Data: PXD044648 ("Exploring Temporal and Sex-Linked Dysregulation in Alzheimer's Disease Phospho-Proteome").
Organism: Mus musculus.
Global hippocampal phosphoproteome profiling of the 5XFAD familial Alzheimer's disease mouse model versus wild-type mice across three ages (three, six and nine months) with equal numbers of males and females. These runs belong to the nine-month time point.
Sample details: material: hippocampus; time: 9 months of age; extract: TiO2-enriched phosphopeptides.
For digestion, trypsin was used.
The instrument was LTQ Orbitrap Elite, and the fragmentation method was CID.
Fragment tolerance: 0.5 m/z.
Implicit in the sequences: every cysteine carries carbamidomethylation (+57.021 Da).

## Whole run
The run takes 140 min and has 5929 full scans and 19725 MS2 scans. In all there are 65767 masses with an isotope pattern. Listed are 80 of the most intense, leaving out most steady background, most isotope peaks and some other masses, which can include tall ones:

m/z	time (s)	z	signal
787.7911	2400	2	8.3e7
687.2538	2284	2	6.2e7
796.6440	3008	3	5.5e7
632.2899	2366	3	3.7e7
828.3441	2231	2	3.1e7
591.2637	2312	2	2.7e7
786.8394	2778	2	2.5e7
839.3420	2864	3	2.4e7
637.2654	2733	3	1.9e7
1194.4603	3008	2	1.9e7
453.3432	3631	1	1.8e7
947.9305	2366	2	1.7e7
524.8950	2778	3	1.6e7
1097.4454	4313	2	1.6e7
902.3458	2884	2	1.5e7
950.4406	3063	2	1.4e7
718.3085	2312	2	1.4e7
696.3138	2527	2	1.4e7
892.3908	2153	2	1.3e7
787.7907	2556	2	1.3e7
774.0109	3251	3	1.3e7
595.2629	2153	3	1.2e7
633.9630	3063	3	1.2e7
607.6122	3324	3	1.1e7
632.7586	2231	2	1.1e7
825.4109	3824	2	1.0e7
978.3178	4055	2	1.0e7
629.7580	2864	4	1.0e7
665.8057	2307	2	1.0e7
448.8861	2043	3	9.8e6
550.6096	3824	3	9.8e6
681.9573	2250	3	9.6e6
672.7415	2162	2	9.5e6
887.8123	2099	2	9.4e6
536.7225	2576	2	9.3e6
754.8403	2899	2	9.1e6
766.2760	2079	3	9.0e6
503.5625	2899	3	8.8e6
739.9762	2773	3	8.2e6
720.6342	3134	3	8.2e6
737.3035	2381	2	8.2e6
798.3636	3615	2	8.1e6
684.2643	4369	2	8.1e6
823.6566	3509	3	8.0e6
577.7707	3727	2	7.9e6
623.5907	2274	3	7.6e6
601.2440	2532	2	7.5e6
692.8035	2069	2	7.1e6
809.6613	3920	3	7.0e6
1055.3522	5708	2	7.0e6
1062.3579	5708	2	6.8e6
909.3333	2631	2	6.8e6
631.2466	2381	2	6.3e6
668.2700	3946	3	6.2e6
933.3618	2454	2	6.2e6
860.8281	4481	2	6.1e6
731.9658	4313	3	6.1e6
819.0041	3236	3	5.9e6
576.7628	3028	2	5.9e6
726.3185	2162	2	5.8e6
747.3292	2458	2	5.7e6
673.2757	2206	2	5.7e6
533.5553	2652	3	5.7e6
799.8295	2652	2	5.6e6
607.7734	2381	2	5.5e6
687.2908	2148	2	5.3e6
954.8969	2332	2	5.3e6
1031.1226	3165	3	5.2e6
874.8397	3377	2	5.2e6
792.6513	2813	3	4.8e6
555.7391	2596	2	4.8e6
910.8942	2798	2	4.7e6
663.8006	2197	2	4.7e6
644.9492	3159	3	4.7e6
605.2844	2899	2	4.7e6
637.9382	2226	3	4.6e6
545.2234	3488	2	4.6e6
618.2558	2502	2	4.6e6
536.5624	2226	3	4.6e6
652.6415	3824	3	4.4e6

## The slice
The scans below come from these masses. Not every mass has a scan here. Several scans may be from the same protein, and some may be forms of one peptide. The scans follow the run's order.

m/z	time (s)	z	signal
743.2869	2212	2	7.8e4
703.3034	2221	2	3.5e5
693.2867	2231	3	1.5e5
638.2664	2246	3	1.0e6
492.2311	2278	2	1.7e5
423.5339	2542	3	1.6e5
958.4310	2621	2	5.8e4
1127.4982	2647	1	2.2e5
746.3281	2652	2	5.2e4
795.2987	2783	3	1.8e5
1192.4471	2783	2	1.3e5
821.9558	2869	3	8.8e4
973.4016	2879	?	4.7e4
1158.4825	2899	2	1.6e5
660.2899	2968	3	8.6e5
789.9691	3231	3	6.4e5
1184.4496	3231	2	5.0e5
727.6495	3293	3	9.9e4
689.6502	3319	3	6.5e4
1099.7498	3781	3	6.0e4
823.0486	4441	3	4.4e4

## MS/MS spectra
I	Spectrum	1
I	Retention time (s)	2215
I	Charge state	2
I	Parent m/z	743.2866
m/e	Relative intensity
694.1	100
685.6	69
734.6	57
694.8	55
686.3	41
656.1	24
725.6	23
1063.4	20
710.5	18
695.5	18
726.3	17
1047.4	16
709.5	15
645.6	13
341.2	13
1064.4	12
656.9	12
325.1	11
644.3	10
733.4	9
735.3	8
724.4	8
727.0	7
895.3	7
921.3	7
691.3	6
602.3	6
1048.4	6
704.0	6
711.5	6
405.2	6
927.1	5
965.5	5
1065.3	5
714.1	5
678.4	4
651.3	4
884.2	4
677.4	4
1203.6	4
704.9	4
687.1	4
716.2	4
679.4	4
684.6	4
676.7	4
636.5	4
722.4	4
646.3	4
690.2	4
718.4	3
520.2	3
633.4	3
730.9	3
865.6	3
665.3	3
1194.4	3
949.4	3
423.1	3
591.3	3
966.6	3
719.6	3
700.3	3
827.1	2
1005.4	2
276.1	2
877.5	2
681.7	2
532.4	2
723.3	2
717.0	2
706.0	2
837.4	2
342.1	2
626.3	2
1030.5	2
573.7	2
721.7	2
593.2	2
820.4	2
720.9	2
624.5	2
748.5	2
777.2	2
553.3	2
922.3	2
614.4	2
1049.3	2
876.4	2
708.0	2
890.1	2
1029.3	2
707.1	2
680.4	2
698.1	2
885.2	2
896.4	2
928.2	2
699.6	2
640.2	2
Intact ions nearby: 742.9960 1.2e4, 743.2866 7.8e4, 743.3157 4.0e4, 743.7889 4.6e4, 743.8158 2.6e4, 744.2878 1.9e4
ID: SPGT[Phospho]PAGEGSGS[Phospho]PPK 80% / S[Phospho]PGTPAGEGSGS[Phospho]PPK 15%
The peaks do not settle the modification site.
Fragment ions for the leading candidate:
694.1 → prec-H3PO4^2
734.6 → prec-H2O^2
1063.4 → y11
1047.4 → b12-H3PO4
341.2 → y3
1064.4 → y11 13C
325.1 → b4-H3PO4
895.3 → y9
921.3 → b10
691.3 → y7-H2O
1048.4 → b12-H3PO4 13C
405.2 → b4-H2O
965.5 → y11-H3PO4
520.2 → b5
949.4 → y10-NH3
423.1 → b4
591.3 → b6
966.6 → y11-H3PO4 13C
777.2 → b8
922.3 → b10 13C
896.4 → y9 13C

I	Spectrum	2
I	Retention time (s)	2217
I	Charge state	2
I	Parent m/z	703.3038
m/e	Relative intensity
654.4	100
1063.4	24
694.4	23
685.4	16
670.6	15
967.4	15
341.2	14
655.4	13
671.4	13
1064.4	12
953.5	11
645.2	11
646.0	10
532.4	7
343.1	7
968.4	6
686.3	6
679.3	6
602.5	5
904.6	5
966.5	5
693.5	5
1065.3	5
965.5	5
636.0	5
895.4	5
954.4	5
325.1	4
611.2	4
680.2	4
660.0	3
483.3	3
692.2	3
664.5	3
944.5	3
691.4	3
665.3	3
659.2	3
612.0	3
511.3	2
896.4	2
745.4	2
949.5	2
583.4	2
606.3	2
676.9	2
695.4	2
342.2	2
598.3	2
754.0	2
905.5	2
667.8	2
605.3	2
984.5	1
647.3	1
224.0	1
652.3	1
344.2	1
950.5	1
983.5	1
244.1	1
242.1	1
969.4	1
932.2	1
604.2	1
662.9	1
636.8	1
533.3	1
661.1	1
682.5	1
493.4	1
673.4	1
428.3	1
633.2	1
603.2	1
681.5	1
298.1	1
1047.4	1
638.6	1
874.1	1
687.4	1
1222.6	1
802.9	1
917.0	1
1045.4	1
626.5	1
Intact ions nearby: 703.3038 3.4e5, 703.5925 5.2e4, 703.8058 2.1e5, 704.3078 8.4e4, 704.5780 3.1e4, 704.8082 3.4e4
ID: SPGTPAGEGS[Phospho]GSPPK 90% / SPGTPAGEGSGS[Phospho]PPK 10%
The peaks do not settle the modification site.
Fragment ions for the leading candidate:
654.4 → prec-H3PO4^2
1063.4 → y11
694.4 → prec-H2O^2
967.4 → b12-H3PO4
341.2 → y3
532.4 → y11^2
343.1 → b4
968.4 → b12-H3PO4 13C
679.3 → b8-H2O
966.5 → y10
1065.3 → b12
965.5 → y11-H3PO4
895.4 → y9
325.1 → b4-H2O
660.0 → y14^2
692.2 → y7-NH3
691.4 → y7-H2O
511.3 → b6
896.4 → y9 13C

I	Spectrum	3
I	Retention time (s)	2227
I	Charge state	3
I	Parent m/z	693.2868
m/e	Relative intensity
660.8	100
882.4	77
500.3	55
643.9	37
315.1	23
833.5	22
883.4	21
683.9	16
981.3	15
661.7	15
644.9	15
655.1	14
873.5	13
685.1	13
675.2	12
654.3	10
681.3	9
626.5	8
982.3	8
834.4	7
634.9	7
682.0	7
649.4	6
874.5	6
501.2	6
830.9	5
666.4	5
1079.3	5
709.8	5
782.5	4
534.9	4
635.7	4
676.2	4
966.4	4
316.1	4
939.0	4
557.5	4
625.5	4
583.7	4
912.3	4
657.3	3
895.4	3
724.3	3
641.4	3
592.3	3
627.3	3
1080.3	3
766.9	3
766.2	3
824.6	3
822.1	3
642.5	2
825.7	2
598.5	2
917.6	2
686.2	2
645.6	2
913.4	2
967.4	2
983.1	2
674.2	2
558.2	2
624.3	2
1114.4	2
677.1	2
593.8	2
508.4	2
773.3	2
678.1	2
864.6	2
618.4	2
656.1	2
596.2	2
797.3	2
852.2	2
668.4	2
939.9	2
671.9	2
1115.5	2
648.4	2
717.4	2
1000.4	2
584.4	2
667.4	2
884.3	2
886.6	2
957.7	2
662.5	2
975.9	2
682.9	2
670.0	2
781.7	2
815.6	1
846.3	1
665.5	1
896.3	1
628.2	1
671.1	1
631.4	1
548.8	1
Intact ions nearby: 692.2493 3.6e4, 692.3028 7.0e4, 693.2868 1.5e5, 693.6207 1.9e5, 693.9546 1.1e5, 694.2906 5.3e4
ID: GGSSEELHDS[Phospho]PRDNSDPAK 99%
Fragment ions:
660.8 → prec-H3PO4^3
882.4 → b16^2
500.3 → y9^2
315.1 → y3
833.5 → b16-H3PO4^2
873.5 → b16-H2O^2
675.2 → b13-H3PO4^2
626.5 → y16^3
830.9 → y14^2
1079.3 → b10
709.8 → y12^2
534.9 → y10-H3PO4^2
966.4 → b18^2
939.0 → y16^2
912.3 → b9
895.4 → y15^2
724.3 → b13^2
641.4 → y11^2
592.3 → y11-H3PO4^2
1080.3 → b10 13C
917.6 → b18-H3PO4^2
913.4 → b9 13C

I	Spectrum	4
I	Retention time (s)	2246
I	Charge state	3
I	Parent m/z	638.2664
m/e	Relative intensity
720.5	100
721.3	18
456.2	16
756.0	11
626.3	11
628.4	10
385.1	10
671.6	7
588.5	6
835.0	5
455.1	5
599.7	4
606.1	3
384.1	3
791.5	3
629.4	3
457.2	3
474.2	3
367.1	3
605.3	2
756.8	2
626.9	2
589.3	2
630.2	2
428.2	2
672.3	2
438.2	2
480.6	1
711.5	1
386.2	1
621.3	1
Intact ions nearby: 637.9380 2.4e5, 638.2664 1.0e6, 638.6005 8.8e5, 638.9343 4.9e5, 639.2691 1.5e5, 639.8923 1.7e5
ID: unidentified

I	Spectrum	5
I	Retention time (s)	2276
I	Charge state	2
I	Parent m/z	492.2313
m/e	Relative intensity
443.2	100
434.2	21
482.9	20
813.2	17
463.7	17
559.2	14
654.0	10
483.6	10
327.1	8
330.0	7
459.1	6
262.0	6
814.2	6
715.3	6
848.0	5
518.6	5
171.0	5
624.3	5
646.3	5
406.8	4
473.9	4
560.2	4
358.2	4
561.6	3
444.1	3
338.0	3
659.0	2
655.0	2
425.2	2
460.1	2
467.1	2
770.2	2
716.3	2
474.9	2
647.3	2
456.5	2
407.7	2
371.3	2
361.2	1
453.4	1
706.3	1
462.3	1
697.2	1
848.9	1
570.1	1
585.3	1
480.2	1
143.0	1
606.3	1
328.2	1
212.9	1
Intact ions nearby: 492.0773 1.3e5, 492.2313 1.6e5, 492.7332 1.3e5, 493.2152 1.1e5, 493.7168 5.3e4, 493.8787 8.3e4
ID: AVS[Phospho]SPTVSR 95%
Fragment ions:
443.2 → prec-H3PO4^2
482.9 → prec-H2O^2
813.2 → y7
559.2 → y5
327.1 → b4-H3PO4
262.0 → y2
715.3 → y7-H3PO4
171.0 → b2
624.3 → b7-H3PO4
646.3 → y6
560.2 → y5 13C
358.2 → y7-H3PO4^2
338.0 → b3
716.3 → y7-H3PO4 13C
647.3 → y6 13C

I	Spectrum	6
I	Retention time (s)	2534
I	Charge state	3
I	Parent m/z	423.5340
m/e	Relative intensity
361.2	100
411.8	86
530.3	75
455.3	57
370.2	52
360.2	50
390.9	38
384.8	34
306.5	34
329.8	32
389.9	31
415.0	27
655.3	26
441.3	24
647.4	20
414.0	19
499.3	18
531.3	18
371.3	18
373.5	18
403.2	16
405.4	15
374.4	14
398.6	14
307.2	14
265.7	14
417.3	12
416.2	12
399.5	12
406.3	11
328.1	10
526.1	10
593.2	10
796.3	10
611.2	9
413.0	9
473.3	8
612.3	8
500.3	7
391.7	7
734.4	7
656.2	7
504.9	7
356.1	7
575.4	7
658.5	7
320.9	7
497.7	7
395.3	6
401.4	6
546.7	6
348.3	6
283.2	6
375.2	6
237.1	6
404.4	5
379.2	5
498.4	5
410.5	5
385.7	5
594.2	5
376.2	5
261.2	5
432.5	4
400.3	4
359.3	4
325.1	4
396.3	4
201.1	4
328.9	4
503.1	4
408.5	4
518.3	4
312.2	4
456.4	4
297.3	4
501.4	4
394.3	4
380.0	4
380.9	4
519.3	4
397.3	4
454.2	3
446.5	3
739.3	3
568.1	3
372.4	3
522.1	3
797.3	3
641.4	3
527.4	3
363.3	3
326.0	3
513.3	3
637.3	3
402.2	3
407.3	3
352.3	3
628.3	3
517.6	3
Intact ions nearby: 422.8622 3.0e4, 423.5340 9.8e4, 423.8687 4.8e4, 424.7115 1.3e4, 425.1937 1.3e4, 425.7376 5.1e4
ID: T[Phospho]GSSPTQGIVNK 50% / TGS[Phospho]SPTQGIVNK 25% / TGSS[Phospho]PTQGIVNK 20%
The peaks do not settle the modification site.
Fragment ions for the leading candidate:
361.2 → b7-H2O^2
530.3 → y5
455.3 → b9^2 or y4-H2O
370.2 → b7^2
360.2 → y3
390.9 → prec-H3PO4^3
306.5 → b6^2
329.8 → y6^2
389.9 → b8-H2O^2
531.3 → y5 13C
398.6 → b8^2
265.7 → y5^2
593.2 → b6-H2O
796.3 → b8
611.2 → b6
473.3 → y4
658.5 → y6
594.2 → b6-H2O 13C
261.2 → y2
739.3 → b7
797.3 → b8 13C

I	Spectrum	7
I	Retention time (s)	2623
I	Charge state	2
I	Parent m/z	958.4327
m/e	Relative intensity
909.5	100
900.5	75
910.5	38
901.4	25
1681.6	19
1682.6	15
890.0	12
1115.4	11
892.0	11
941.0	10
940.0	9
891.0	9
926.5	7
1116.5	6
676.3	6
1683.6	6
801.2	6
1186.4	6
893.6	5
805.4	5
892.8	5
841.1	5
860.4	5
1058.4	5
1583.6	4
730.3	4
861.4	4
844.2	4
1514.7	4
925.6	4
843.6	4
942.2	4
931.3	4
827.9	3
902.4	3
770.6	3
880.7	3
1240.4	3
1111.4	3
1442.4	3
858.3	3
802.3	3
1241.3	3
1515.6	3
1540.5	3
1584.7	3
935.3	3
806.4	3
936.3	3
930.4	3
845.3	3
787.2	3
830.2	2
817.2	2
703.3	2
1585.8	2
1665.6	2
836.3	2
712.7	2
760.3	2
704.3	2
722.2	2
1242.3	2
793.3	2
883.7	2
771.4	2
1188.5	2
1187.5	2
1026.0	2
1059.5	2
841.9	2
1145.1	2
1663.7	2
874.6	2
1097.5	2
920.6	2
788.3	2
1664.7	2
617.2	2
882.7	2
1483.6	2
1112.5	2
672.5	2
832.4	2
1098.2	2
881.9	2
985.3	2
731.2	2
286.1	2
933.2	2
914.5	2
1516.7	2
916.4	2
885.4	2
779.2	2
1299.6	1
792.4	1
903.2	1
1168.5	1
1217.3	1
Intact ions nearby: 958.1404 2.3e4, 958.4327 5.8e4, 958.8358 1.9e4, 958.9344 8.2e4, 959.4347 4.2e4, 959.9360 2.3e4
ID: HPS[Phospho]SQLAGPGVEGGEGTQK 50% / HPSS[Phospho]QLAGPGVEGGEGTQK 45%
The peaks do not settle the modification site.
Fragment ions for the leading candidate:
909.5 → prec-H3PO4^2
1681.6 → y17
1682.6 → y17 13C
890.0 → y18^2
1115.4 → y12
1116.5 → y12 13C
676.3 → y7
801.2 → b7
1186.4 → y13
805.4 → y8
1058.4 → y11
1583.6 → y17-H3PO4
730.3 → b6
1514.7 → y16
1240.4 → b12
1111.4 → b11
1442.4 → b16-H3PO4
858.3 → b8
802.3 → b7 13C
1241.3 → b12 13C
1515.6 → y16 13C
1540.5 → b16
1584.7 → y17-H3PO4 13C
806.4 → y8 13C
830.2 → a8
703.3 → b7-H3PO4
836.3 → b18-H3PO4^2
760.3 → b8-H3PO4
1187.5 → y13 13C
1059.5 → y11 13C
1112.5 → b11 13C
731.2 → b6 13C
914.5 → b10-H3PO4

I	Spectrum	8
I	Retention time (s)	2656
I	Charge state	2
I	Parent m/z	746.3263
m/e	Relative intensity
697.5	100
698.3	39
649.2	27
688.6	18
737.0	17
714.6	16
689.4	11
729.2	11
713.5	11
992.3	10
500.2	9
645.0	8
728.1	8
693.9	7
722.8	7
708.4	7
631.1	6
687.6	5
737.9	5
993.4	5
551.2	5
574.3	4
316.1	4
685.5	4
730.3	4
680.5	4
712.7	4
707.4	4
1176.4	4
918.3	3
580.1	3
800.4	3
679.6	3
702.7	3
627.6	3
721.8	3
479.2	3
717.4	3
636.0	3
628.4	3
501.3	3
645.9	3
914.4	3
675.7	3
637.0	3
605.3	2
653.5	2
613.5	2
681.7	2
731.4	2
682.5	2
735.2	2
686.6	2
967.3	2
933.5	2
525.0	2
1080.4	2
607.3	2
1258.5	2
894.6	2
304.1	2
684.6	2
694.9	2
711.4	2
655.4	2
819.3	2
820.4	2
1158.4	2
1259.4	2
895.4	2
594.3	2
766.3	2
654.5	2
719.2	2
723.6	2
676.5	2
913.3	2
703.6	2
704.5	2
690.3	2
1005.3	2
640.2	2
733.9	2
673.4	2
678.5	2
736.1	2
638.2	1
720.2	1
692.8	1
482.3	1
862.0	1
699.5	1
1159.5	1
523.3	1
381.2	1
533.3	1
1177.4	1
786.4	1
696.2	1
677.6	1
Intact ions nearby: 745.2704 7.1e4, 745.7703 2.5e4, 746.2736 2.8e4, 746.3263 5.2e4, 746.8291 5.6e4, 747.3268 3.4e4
ID: DQPALDGS[Phospho]EPQVR 35% / none of these 65%
Fragment ions:
697.5 → prec-H3PO4^2
688.6 → y12^2
737.0 → prec-H2O^2
992.3 → b10-H3PO4
628.4 → y5
967.3 → y8
1080.4 → y9
766.3 → b8-H3PO4

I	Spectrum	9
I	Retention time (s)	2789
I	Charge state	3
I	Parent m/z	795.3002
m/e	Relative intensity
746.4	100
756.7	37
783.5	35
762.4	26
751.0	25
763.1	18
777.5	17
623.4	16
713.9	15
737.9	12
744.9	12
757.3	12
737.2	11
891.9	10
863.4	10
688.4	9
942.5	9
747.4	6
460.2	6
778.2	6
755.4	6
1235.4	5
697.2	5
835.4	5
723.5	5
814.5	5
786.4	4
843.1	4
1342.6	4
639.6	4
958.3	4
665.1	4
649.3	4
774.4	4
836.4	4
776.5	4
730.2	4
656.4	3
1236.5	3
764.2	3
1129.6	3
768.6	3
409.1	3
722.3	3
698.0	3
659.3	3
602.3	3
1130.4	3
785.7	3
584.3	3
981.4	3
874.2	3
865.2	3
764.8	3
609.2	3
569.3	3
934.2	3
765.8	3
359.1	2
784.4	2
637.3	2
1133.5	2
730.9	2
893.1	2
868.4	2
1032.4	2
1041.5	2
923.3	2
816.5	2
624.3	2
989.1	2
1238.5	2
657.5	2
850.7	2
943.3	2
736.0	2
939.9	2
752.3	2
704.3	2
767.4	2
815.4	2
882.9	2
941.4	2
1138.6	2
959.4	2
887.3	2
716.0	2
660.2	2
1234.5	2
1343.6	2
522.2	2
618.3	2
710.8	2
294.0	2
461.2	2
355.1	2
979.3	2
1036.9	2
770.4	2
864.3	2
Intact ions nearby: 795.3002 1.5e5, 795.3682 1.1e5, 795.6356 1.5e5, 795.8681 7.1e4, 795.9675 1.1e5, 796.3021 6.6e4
ID: EENQTGPTTT[Phospho]PS[Phospho]DTQDLDM[Oxidation]K 95%
Fragment ions:
751.0 → b13-H2O^2
763.1 → prec-H3PO4^3
623.4 → y10^2
713.9 → y11^2
891.9 → y15^2
863.4 → y14^2
942.5 → y16^2
958.3 → b9
409.1 → y3
659.3 → b6
602.3 → b5
584.3 → b5-H2O
981.4 → y8
637.3 → y5
1041.5 → b10-H3PO4
1138.6 → b11-H3PO4
959.4 → b9 13C

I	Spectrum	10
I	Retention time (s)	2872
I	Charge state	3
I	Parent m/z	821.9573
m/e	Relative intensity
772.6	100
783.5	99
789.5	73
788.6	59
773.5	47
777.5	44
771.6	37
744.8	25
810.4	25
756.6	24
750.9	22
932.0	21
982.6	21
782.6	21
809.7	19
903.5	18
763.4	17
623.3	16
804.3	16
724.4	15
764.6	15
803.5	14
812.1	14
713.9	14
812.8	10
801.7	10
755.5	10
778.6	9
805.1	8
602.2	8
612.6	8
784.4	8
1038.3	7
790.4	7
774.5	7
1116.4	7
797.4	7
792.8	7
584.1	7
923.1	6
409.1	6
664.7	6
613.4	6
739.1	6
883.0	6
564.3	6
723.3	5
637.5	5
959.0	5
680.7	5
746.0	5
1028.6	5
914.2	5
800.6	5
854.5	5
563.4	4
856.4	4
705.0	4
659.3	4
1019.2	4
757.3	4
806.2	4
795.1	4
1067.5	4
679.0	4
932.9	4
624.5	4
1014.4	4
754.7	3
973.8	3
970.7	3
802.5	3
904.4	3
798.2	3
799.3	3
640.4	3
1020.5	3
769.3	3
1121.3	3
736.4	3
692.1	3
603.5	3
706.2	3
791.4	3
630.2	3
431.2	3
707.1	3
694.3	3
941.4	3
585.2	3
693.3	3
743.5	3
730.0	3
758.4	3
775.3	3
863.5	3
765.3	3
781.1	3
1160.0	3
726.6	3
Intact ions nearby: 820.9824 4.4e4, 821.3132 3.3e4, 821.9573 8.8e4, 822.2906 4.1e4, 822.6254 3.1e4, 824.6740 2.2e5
Compared with scan 9, the neutral mass is about 79.97 Da heavier. The peaks in common include that scan's b5, b6, y10^2 and y11^2. Moved by the same mass, divided by the ion's charge: that scan's y14^2 to 903.5, y15^2 to 932.0, y16^2 to 982.6.
ID: EENQTGPTT[Phospho]T[Phospho]PS[Phospho]DTQDLDM[Oxidation]K 50% / EENQTGPT[Phospho]TT[Phospho]PS[Phospho]DTQDLDM[Oxidation]K 35% / EENQTGPTT[Phospho]T[Phospho]PSDT[Phospho]QDLDM[Oxidation]K 5%
The peaks do not settle the modification site.
Fragment ions for the leading candidate:
789.5 → prec-H3PO4^3
750.9 → b13-H3PO4^2
932.0 → y15^2
982.6 → y16^2
903.5 → y14^2
623.3 → y10^2
804.3 → y12^2
713.9 → y11^2
801.7 → b14-H3PO4^2
755.5 → y12-H3PO4^2
602.2 → b5
659.3 → b6

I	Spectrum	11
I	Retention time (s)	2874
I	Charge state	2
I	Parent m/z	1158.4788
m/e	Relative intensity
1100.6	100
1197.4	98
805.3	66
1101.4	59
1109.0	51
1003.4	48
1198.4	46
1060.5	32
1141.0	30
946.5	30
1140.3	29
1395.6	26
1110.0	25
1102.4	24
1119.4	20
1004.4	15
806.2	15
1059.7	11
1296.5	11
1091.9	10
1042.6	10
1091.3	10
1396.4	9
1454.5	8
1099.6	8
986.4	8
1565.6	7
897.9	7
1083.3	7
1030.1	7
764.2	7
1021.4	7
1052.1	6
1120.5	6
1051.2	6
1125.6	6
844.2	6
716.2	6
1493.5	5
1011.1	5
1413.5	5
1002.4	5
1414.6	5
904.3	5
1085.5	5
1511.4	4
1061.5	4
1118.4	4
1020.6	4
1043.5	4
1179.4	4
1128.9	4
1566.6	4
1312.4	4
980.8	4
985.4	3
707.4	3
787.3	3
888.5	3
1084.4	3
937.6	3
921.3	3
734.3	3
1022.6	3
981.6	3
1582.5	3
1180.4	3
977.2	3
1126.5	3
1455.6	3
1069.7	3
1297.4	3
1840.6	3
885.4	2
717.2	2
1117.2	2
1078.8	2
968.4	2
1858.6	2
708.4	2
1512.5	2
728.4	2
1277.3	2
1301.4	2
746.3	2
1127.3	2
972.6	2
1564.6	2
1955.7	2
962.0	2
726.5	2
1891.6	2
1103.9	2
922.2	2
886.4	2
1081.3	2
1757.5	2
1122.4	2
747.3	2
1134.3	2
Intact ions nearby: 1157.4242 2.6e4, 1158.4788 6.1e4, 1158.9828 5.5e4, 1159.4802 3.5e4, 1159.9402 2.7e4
ID: EKS[Phospho]PPDQSAVPNT[Phospho]PPST[Phospho]PVK 65% / EKS[Phospho]PPDQSAVPNT[Phospho]PPS[Phospho]TPVK 30%
The peaks do not settle the modification site.
Fragment ions for the leading candidate:
1197.4 → y10
805.3 → y7
1109.0 → prec-H3PO4^2
1003.4 → b9-NH3
1198.4 → y10 13C
946.5 → y17^2
1119.4 → b10
1004.4 → b9-NH3 13C
806.2 → y7 13C
1296.5 → y11
1454.5 → y13
986.4 → y8
1565.6 → y14-NH3
1083.3 → y9-NH3
764.2 → b7-H3PO4
1021.4 → b10-H3PO4
1120.5 → b10 13C
844.2 → b7-H2O
716.2 → b6-H2O
1493.5 → b13-H2O
1413.5 → b13-H3PO4
1414.6 → b13-H3PO4 13C
1511.4 → b13
1118.4 → b11-H3PO4
1179.4 → y10-H2O
1566.6 → y14-NH3 13C
1312.4 → b12-H2O
980.8 → y18-H3PO4^2
707.4 → y7-H3PO4
787.3 → y7-H2O
888.5 → y8-H3PO4
1084.4 → y9-NH3 13C
921.3 → a8
734.3 → b6
1022.6 → b10-H3PO4 13C
1455.6 → y13 13C
1297.4 → y11 13C
1512.5 → b13 13C
1564.6 → y14-H2O
1955.7 → b17-H2O

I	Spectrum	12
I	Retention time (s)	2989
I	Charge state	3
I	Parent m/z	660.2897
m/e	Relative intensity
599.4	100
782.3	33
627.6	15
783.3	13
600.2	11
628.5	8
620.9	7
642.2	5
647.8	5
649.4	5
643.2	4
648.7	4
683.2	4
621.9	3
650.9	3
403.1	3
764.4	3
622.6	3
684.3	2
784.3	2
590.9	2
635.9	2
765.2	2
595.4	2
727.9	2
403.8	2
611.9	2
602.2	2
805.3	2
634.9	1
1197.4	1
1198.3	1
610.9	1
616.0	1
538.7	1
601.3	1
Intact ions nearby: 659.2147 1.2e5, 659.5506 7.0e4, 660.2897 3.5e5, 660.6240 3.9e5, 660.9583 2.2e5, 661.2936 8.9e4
ID: SPPDQSAVPNT[Phospho]PPST[Phospho]PVK 60% / SPPDQSAVPNT[Phospho]PPS[Phospho]TPVK 30%
The peaks do not settle the modification site.
Fragment ions for the leading candidate:
599.4 → y10^2
782.3 → b8
783.3 → b8 13C
683.2 → b7
764.4 → b8-H2O

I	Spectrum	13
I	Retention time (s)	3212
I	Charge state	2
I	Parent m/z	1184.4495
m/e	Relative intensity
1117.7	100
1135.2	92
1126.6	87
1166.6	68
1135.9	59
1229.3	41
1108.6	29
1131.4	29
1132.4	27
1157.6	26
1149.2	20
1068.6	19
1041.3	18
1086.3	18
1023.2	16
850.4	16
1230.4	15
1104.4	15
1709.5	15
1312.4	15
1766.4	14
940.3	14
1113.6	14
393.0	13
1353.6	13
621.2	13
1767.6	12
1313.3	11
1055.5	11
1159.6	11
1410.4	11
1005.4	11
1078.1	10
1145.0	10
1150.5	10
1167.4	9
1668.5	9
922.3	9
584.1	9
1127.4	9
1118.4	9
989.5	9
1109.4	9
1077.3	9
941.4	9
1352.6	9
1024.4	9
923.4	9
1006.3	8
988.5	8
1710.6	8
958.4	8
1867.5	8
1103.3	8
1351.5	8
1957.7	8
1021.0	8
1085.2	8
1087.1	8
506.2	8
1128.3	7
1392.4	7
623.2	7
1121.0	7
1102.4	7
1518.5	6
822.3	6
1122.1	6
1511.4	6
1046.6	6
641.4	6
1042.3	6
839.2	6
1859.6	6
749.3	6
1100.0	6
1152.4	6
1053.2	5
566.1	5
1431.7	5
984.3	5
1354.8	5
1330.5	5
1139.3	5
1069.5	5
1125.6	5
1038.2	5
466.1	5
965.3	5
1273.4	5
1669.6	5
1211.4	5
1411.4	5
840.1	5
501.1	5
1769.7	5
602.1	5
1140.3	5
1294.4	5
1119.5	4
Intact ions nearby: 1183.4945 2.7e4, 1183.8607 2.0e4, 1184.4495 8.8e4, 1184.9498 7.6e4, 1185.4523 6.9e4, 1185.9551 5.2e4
Against scan 9, this peptide measures about 15.99 Da lighter. Shared peaks include that scan's b5 and b9. Shifted by that mass: scan 9's y3 to 393.0, y5 to 621.2, y8 to 965.3.
ID: EENQTGPTTT[Phospho]PS[Phospho]DTQDLDMK 95%
Fragment ions:
1135.2 → prec-H3PO4^2
1229.3 → y10
1131.4 → y10-H3PO4
1041.3 → b10-H3PO4
850.4 → y7
1230.4 → y10 13C
1709.5 → y14
1312.4 → y11-H3PO4
1766.4 → y15
940.3 → b9-H2O
393.0 → y3
621.2 → y5
1767.6 → y15 13C
1313.3 → y11-H3PO4 13C
1055.5 → y18^2
1410.4 → y11
1668.5 → y15-H3PO4
584.1 → b5-H2O
1710.6 → y14 13C
958.4 → b9
1867.5 → y16
1957.7 → b17-H2O
506.2 → y4
1392.4 → y11-H2O
1518.5 → b13
1511.4 → y12
1042.3 → b10-H3PO4 13C
839.2 → b8-H2O
749.3 → y6
1139.3 → b10
965.3 → y8
1669.6 → y15-H3PO4 13C
1211.4 → y10-H2O
1411.4 → y11 13C
501.1 → b4
1769.7 → y16-H3PO4
602.1 → b5

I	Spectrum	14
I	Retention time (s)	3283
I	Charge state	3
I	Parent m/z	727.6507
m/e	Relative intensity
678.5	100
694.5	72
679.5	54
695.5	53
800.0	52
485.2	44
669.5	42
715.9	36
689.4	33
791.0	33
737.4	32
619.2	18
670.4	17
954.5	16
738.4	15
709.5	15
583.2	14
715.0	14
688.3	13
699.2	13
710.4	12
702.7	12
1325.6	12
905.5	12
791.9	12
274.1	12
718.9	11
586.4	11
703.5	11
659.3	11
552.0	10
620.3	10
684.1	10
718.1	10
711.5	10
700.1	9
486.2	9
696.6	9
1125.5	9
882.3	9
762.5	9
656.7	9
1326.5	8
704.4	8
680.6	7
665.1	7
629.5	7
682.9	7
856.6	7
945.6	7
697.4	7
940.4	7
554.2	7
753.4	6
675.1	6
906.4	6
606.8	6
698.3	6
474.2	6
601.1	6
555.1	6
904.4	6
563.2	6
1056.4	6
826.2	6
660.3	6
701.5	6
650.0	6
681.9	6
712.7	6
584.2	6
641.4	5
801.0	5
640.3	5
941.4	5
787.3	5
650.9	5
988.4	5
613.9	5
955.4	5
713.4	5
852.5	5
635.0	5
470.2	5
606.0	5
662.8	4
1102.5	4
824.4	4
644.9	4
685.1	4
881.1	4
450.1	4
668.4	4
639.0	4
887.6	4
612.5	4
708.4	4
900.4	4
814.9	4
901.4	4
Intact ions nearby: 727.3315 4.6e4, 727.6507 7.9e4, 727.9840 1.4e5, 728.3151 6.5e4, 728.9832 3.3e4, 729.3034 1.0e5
ID: SS[Phospho]QSLPSDSSPQLQQEQPTG 35% / S[Phospho]SQSLPSDSSPQLQQEQPTG 30% / SSQS[Phospho]LPSDSSPQLQQEQPTG 15% / SSQSLPSDSS[Phospho]PQLQQEQPTG 10%
The peaks do not settle the modification site.
Fragment ions for the leading candidate:
485.2 → b5-H3PO4 or b9^2
954.5 → b17^2
583.2 → b5
905.5 → b17-H3PO4^2
274.1 → y3
659.3 → y6
1125.5 → y10
882.3 → b8
1056.4 → b10
660.3 → y6 13C
584.2 → b5 13C
787.3 → y7
470.2 → b4
900.4 → y8

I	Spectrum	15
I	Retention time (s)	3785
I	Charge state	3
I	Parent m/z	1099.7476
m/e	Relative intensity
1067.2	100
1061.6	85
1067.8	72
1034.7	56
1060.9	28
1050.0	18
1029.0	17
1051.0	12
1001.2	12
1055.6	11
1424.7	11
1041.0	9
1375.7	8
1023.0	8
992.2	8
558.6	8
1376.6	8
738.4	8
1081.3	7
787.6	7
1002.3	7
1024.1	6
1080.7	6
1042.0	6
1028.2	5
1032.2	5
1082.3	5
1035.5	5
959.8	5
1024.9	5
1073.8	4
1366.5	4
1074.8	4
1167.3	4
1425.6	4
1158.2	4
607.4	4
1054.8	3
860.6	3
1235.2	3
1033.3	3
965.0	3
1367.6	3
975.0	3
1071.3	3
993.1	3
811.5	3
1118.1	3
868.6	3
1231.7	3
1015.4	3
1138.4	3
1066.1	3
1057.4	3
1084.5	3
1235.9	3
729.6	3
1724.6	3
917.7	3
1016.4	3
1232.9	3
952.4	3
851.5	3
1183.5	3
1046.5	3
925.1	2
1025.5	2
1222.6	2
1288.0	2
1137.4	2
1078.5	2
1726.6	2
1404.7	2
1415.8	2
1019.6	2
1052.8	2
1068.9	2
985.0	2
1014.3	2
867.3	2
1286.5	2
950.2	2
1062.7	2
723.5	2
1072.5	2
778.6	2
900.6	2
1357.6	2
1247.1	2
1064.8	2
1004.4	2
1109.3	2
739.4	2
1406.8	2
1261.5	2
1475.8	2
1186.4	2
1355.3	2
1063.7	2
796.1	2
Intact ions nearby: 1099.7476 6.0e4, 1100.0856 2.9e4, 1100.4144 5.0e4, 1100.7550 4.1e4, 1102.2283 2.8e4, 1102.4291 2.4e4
ID: GPAGS[Phospho]PCEEGDDVEEDGTSDLRDEAS[Phospho]SVTR 40% / GPAGS[Phospho]PCEEGDDVEEDGTSDLRDEASS[Phospho]VTR 40% / GPAGS[Phospho]PCEEGDDVEEDGTSDLRDEASSVT[Phospho]R 15%
The peaks do not settle the modification site.
Fragment ions for the leading candidate:
1067.2 → prec-H3PO4^3
1424.7 → y25^2
1375.7 → y25-H3PO4^2 or y24^2
860.6 → y16-H3PO4^2
1118.1 → y21-H3PO4^2
1231.7 → y22^2
1138.4 → y20^2
1724.6 → b16
925.1 → y17-H3PO4^2
1137.4 → b11
867.3 → b9-H3PO4
1475.8 → y14-H3PO4

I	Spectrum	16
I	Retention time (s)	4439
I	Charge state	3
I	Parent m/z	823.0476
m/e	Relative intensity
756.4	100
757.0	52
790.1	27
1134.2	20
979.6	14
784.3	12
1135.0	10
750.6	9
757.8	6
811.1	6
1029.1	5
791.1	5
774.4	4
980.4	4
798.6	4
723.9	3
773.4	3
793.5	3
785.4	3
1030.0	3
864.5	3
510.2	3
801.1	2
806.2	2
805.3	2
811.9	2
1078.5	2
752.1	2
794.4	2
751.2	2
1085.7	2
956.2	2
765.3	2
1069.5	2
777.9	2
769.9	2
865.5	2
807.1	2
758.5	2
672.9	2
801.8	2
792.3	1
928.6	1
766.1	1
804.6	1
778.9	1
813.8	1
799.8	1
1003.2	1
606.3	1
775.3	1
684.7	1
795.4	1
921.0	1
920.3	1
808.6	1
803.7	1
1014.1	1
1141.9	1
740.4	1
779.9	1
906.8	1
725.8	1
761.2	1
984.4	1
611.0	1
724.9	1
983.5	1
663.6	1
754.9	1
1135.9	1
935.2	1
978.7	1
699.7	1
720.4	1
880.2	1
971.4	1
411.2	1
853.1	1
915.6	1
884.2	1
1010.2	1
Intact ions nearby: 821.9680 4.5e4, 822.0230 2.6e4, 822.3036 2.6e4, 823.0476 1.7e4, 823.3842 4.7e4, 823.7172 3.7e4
ID: AEPLVTETDS[Phospho]PVEVFRDEPEK 99%
Fragment ions:
756.4 → y12^2
1134.2 → y19^2
979.6 → y16^2
750.6 → y19-H2O^3
1029.1 → y17^2
774.4 → b14^2
773.4 → y6
864.5 → y14^2

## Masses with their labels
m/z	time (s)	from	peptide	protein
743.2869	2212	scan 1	SPGT[Phospho]PAGEGSGS[Phospho]PPK (site uncertain)	Add1
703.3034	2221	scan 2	SPGTPAGEGS[Phospho]GSPPK (site uncertain)	Add1
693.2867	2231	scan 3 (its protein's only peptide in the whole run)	GGSSEELHDS[Phospho]PRDNSDPAK	Hdgfl2 (rests on one peptide)
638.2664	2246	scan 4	unassigned	-
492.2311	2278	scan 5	AVS[Phospho]SPTVSR	Tppp
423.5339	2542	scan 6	T[Phospho]GSSPTQGIVNK (site uncertain)	Mapk8ip3
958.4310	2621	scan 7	HPS[Phospho]SQLAGPGVEGGEGTQK (site uncertain)	Prrt2
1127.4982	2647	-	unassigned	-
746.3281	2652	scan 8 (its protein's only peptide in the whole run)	DQPALDGS[Phospho]EPQVR (only a guess)	Dph7, if the peptide is right (rests on one peptide)
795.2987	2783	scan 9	EENQTGPTTT[Phospho]PS[Phospho]DTQDLDM[Oxidation]K	Palm
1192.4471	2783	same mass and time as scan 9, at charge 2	EENQTGPTTT[Phospho]PS[Phospho]DTQDLDM[Oxidation]K	Palm
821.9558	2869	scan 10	EENQTGPTT[Phospho]T[Phospho]PS[Phospho]DTQDLDM[Oxidation]K (site uncertain)	Palm
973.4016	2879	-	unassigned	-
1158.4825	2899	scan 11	EKS[Phospho]PPDQSAVPNT[Phospho]PPST[Phospho]PVK (site uncertain)	Add1
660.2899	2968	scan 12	SPPDQSAVPNT[Phospho]PPST[Phospho]PVK (site uncertain)	Add1
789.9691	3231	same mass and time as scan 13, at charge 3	EENQTGPTTT[Phospho]PS[Phospho]DTQDLDMK	Palm
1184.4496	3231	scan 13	EENQTGPTTT[Phospho]PS[Phospho]DTQDLDMK	Palm
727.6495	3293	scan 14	SS[Phospho]QSLPSDSSPQLQQEQPTG (site uncertain)	Synj1
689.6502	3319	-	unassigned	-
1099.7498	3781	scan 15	GPAGS[Phospho]PCEEGDDVEEDGTSDLRDEAS[Phospho]SVTR (site uncertain)	Zc3h18
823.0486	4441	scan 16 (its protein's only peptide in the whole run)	AEPLVTETDS[Phospho]PVEVFRDEPEK	Nrsn2 (rests on one peptide)

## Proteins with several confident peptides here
- Scans 1, 2, 11 and 12: 3 peptides of Alpha-adducin (Add1, Q9QYC0). These scans cover residues 355-369 and 598-617 of its 735 residues.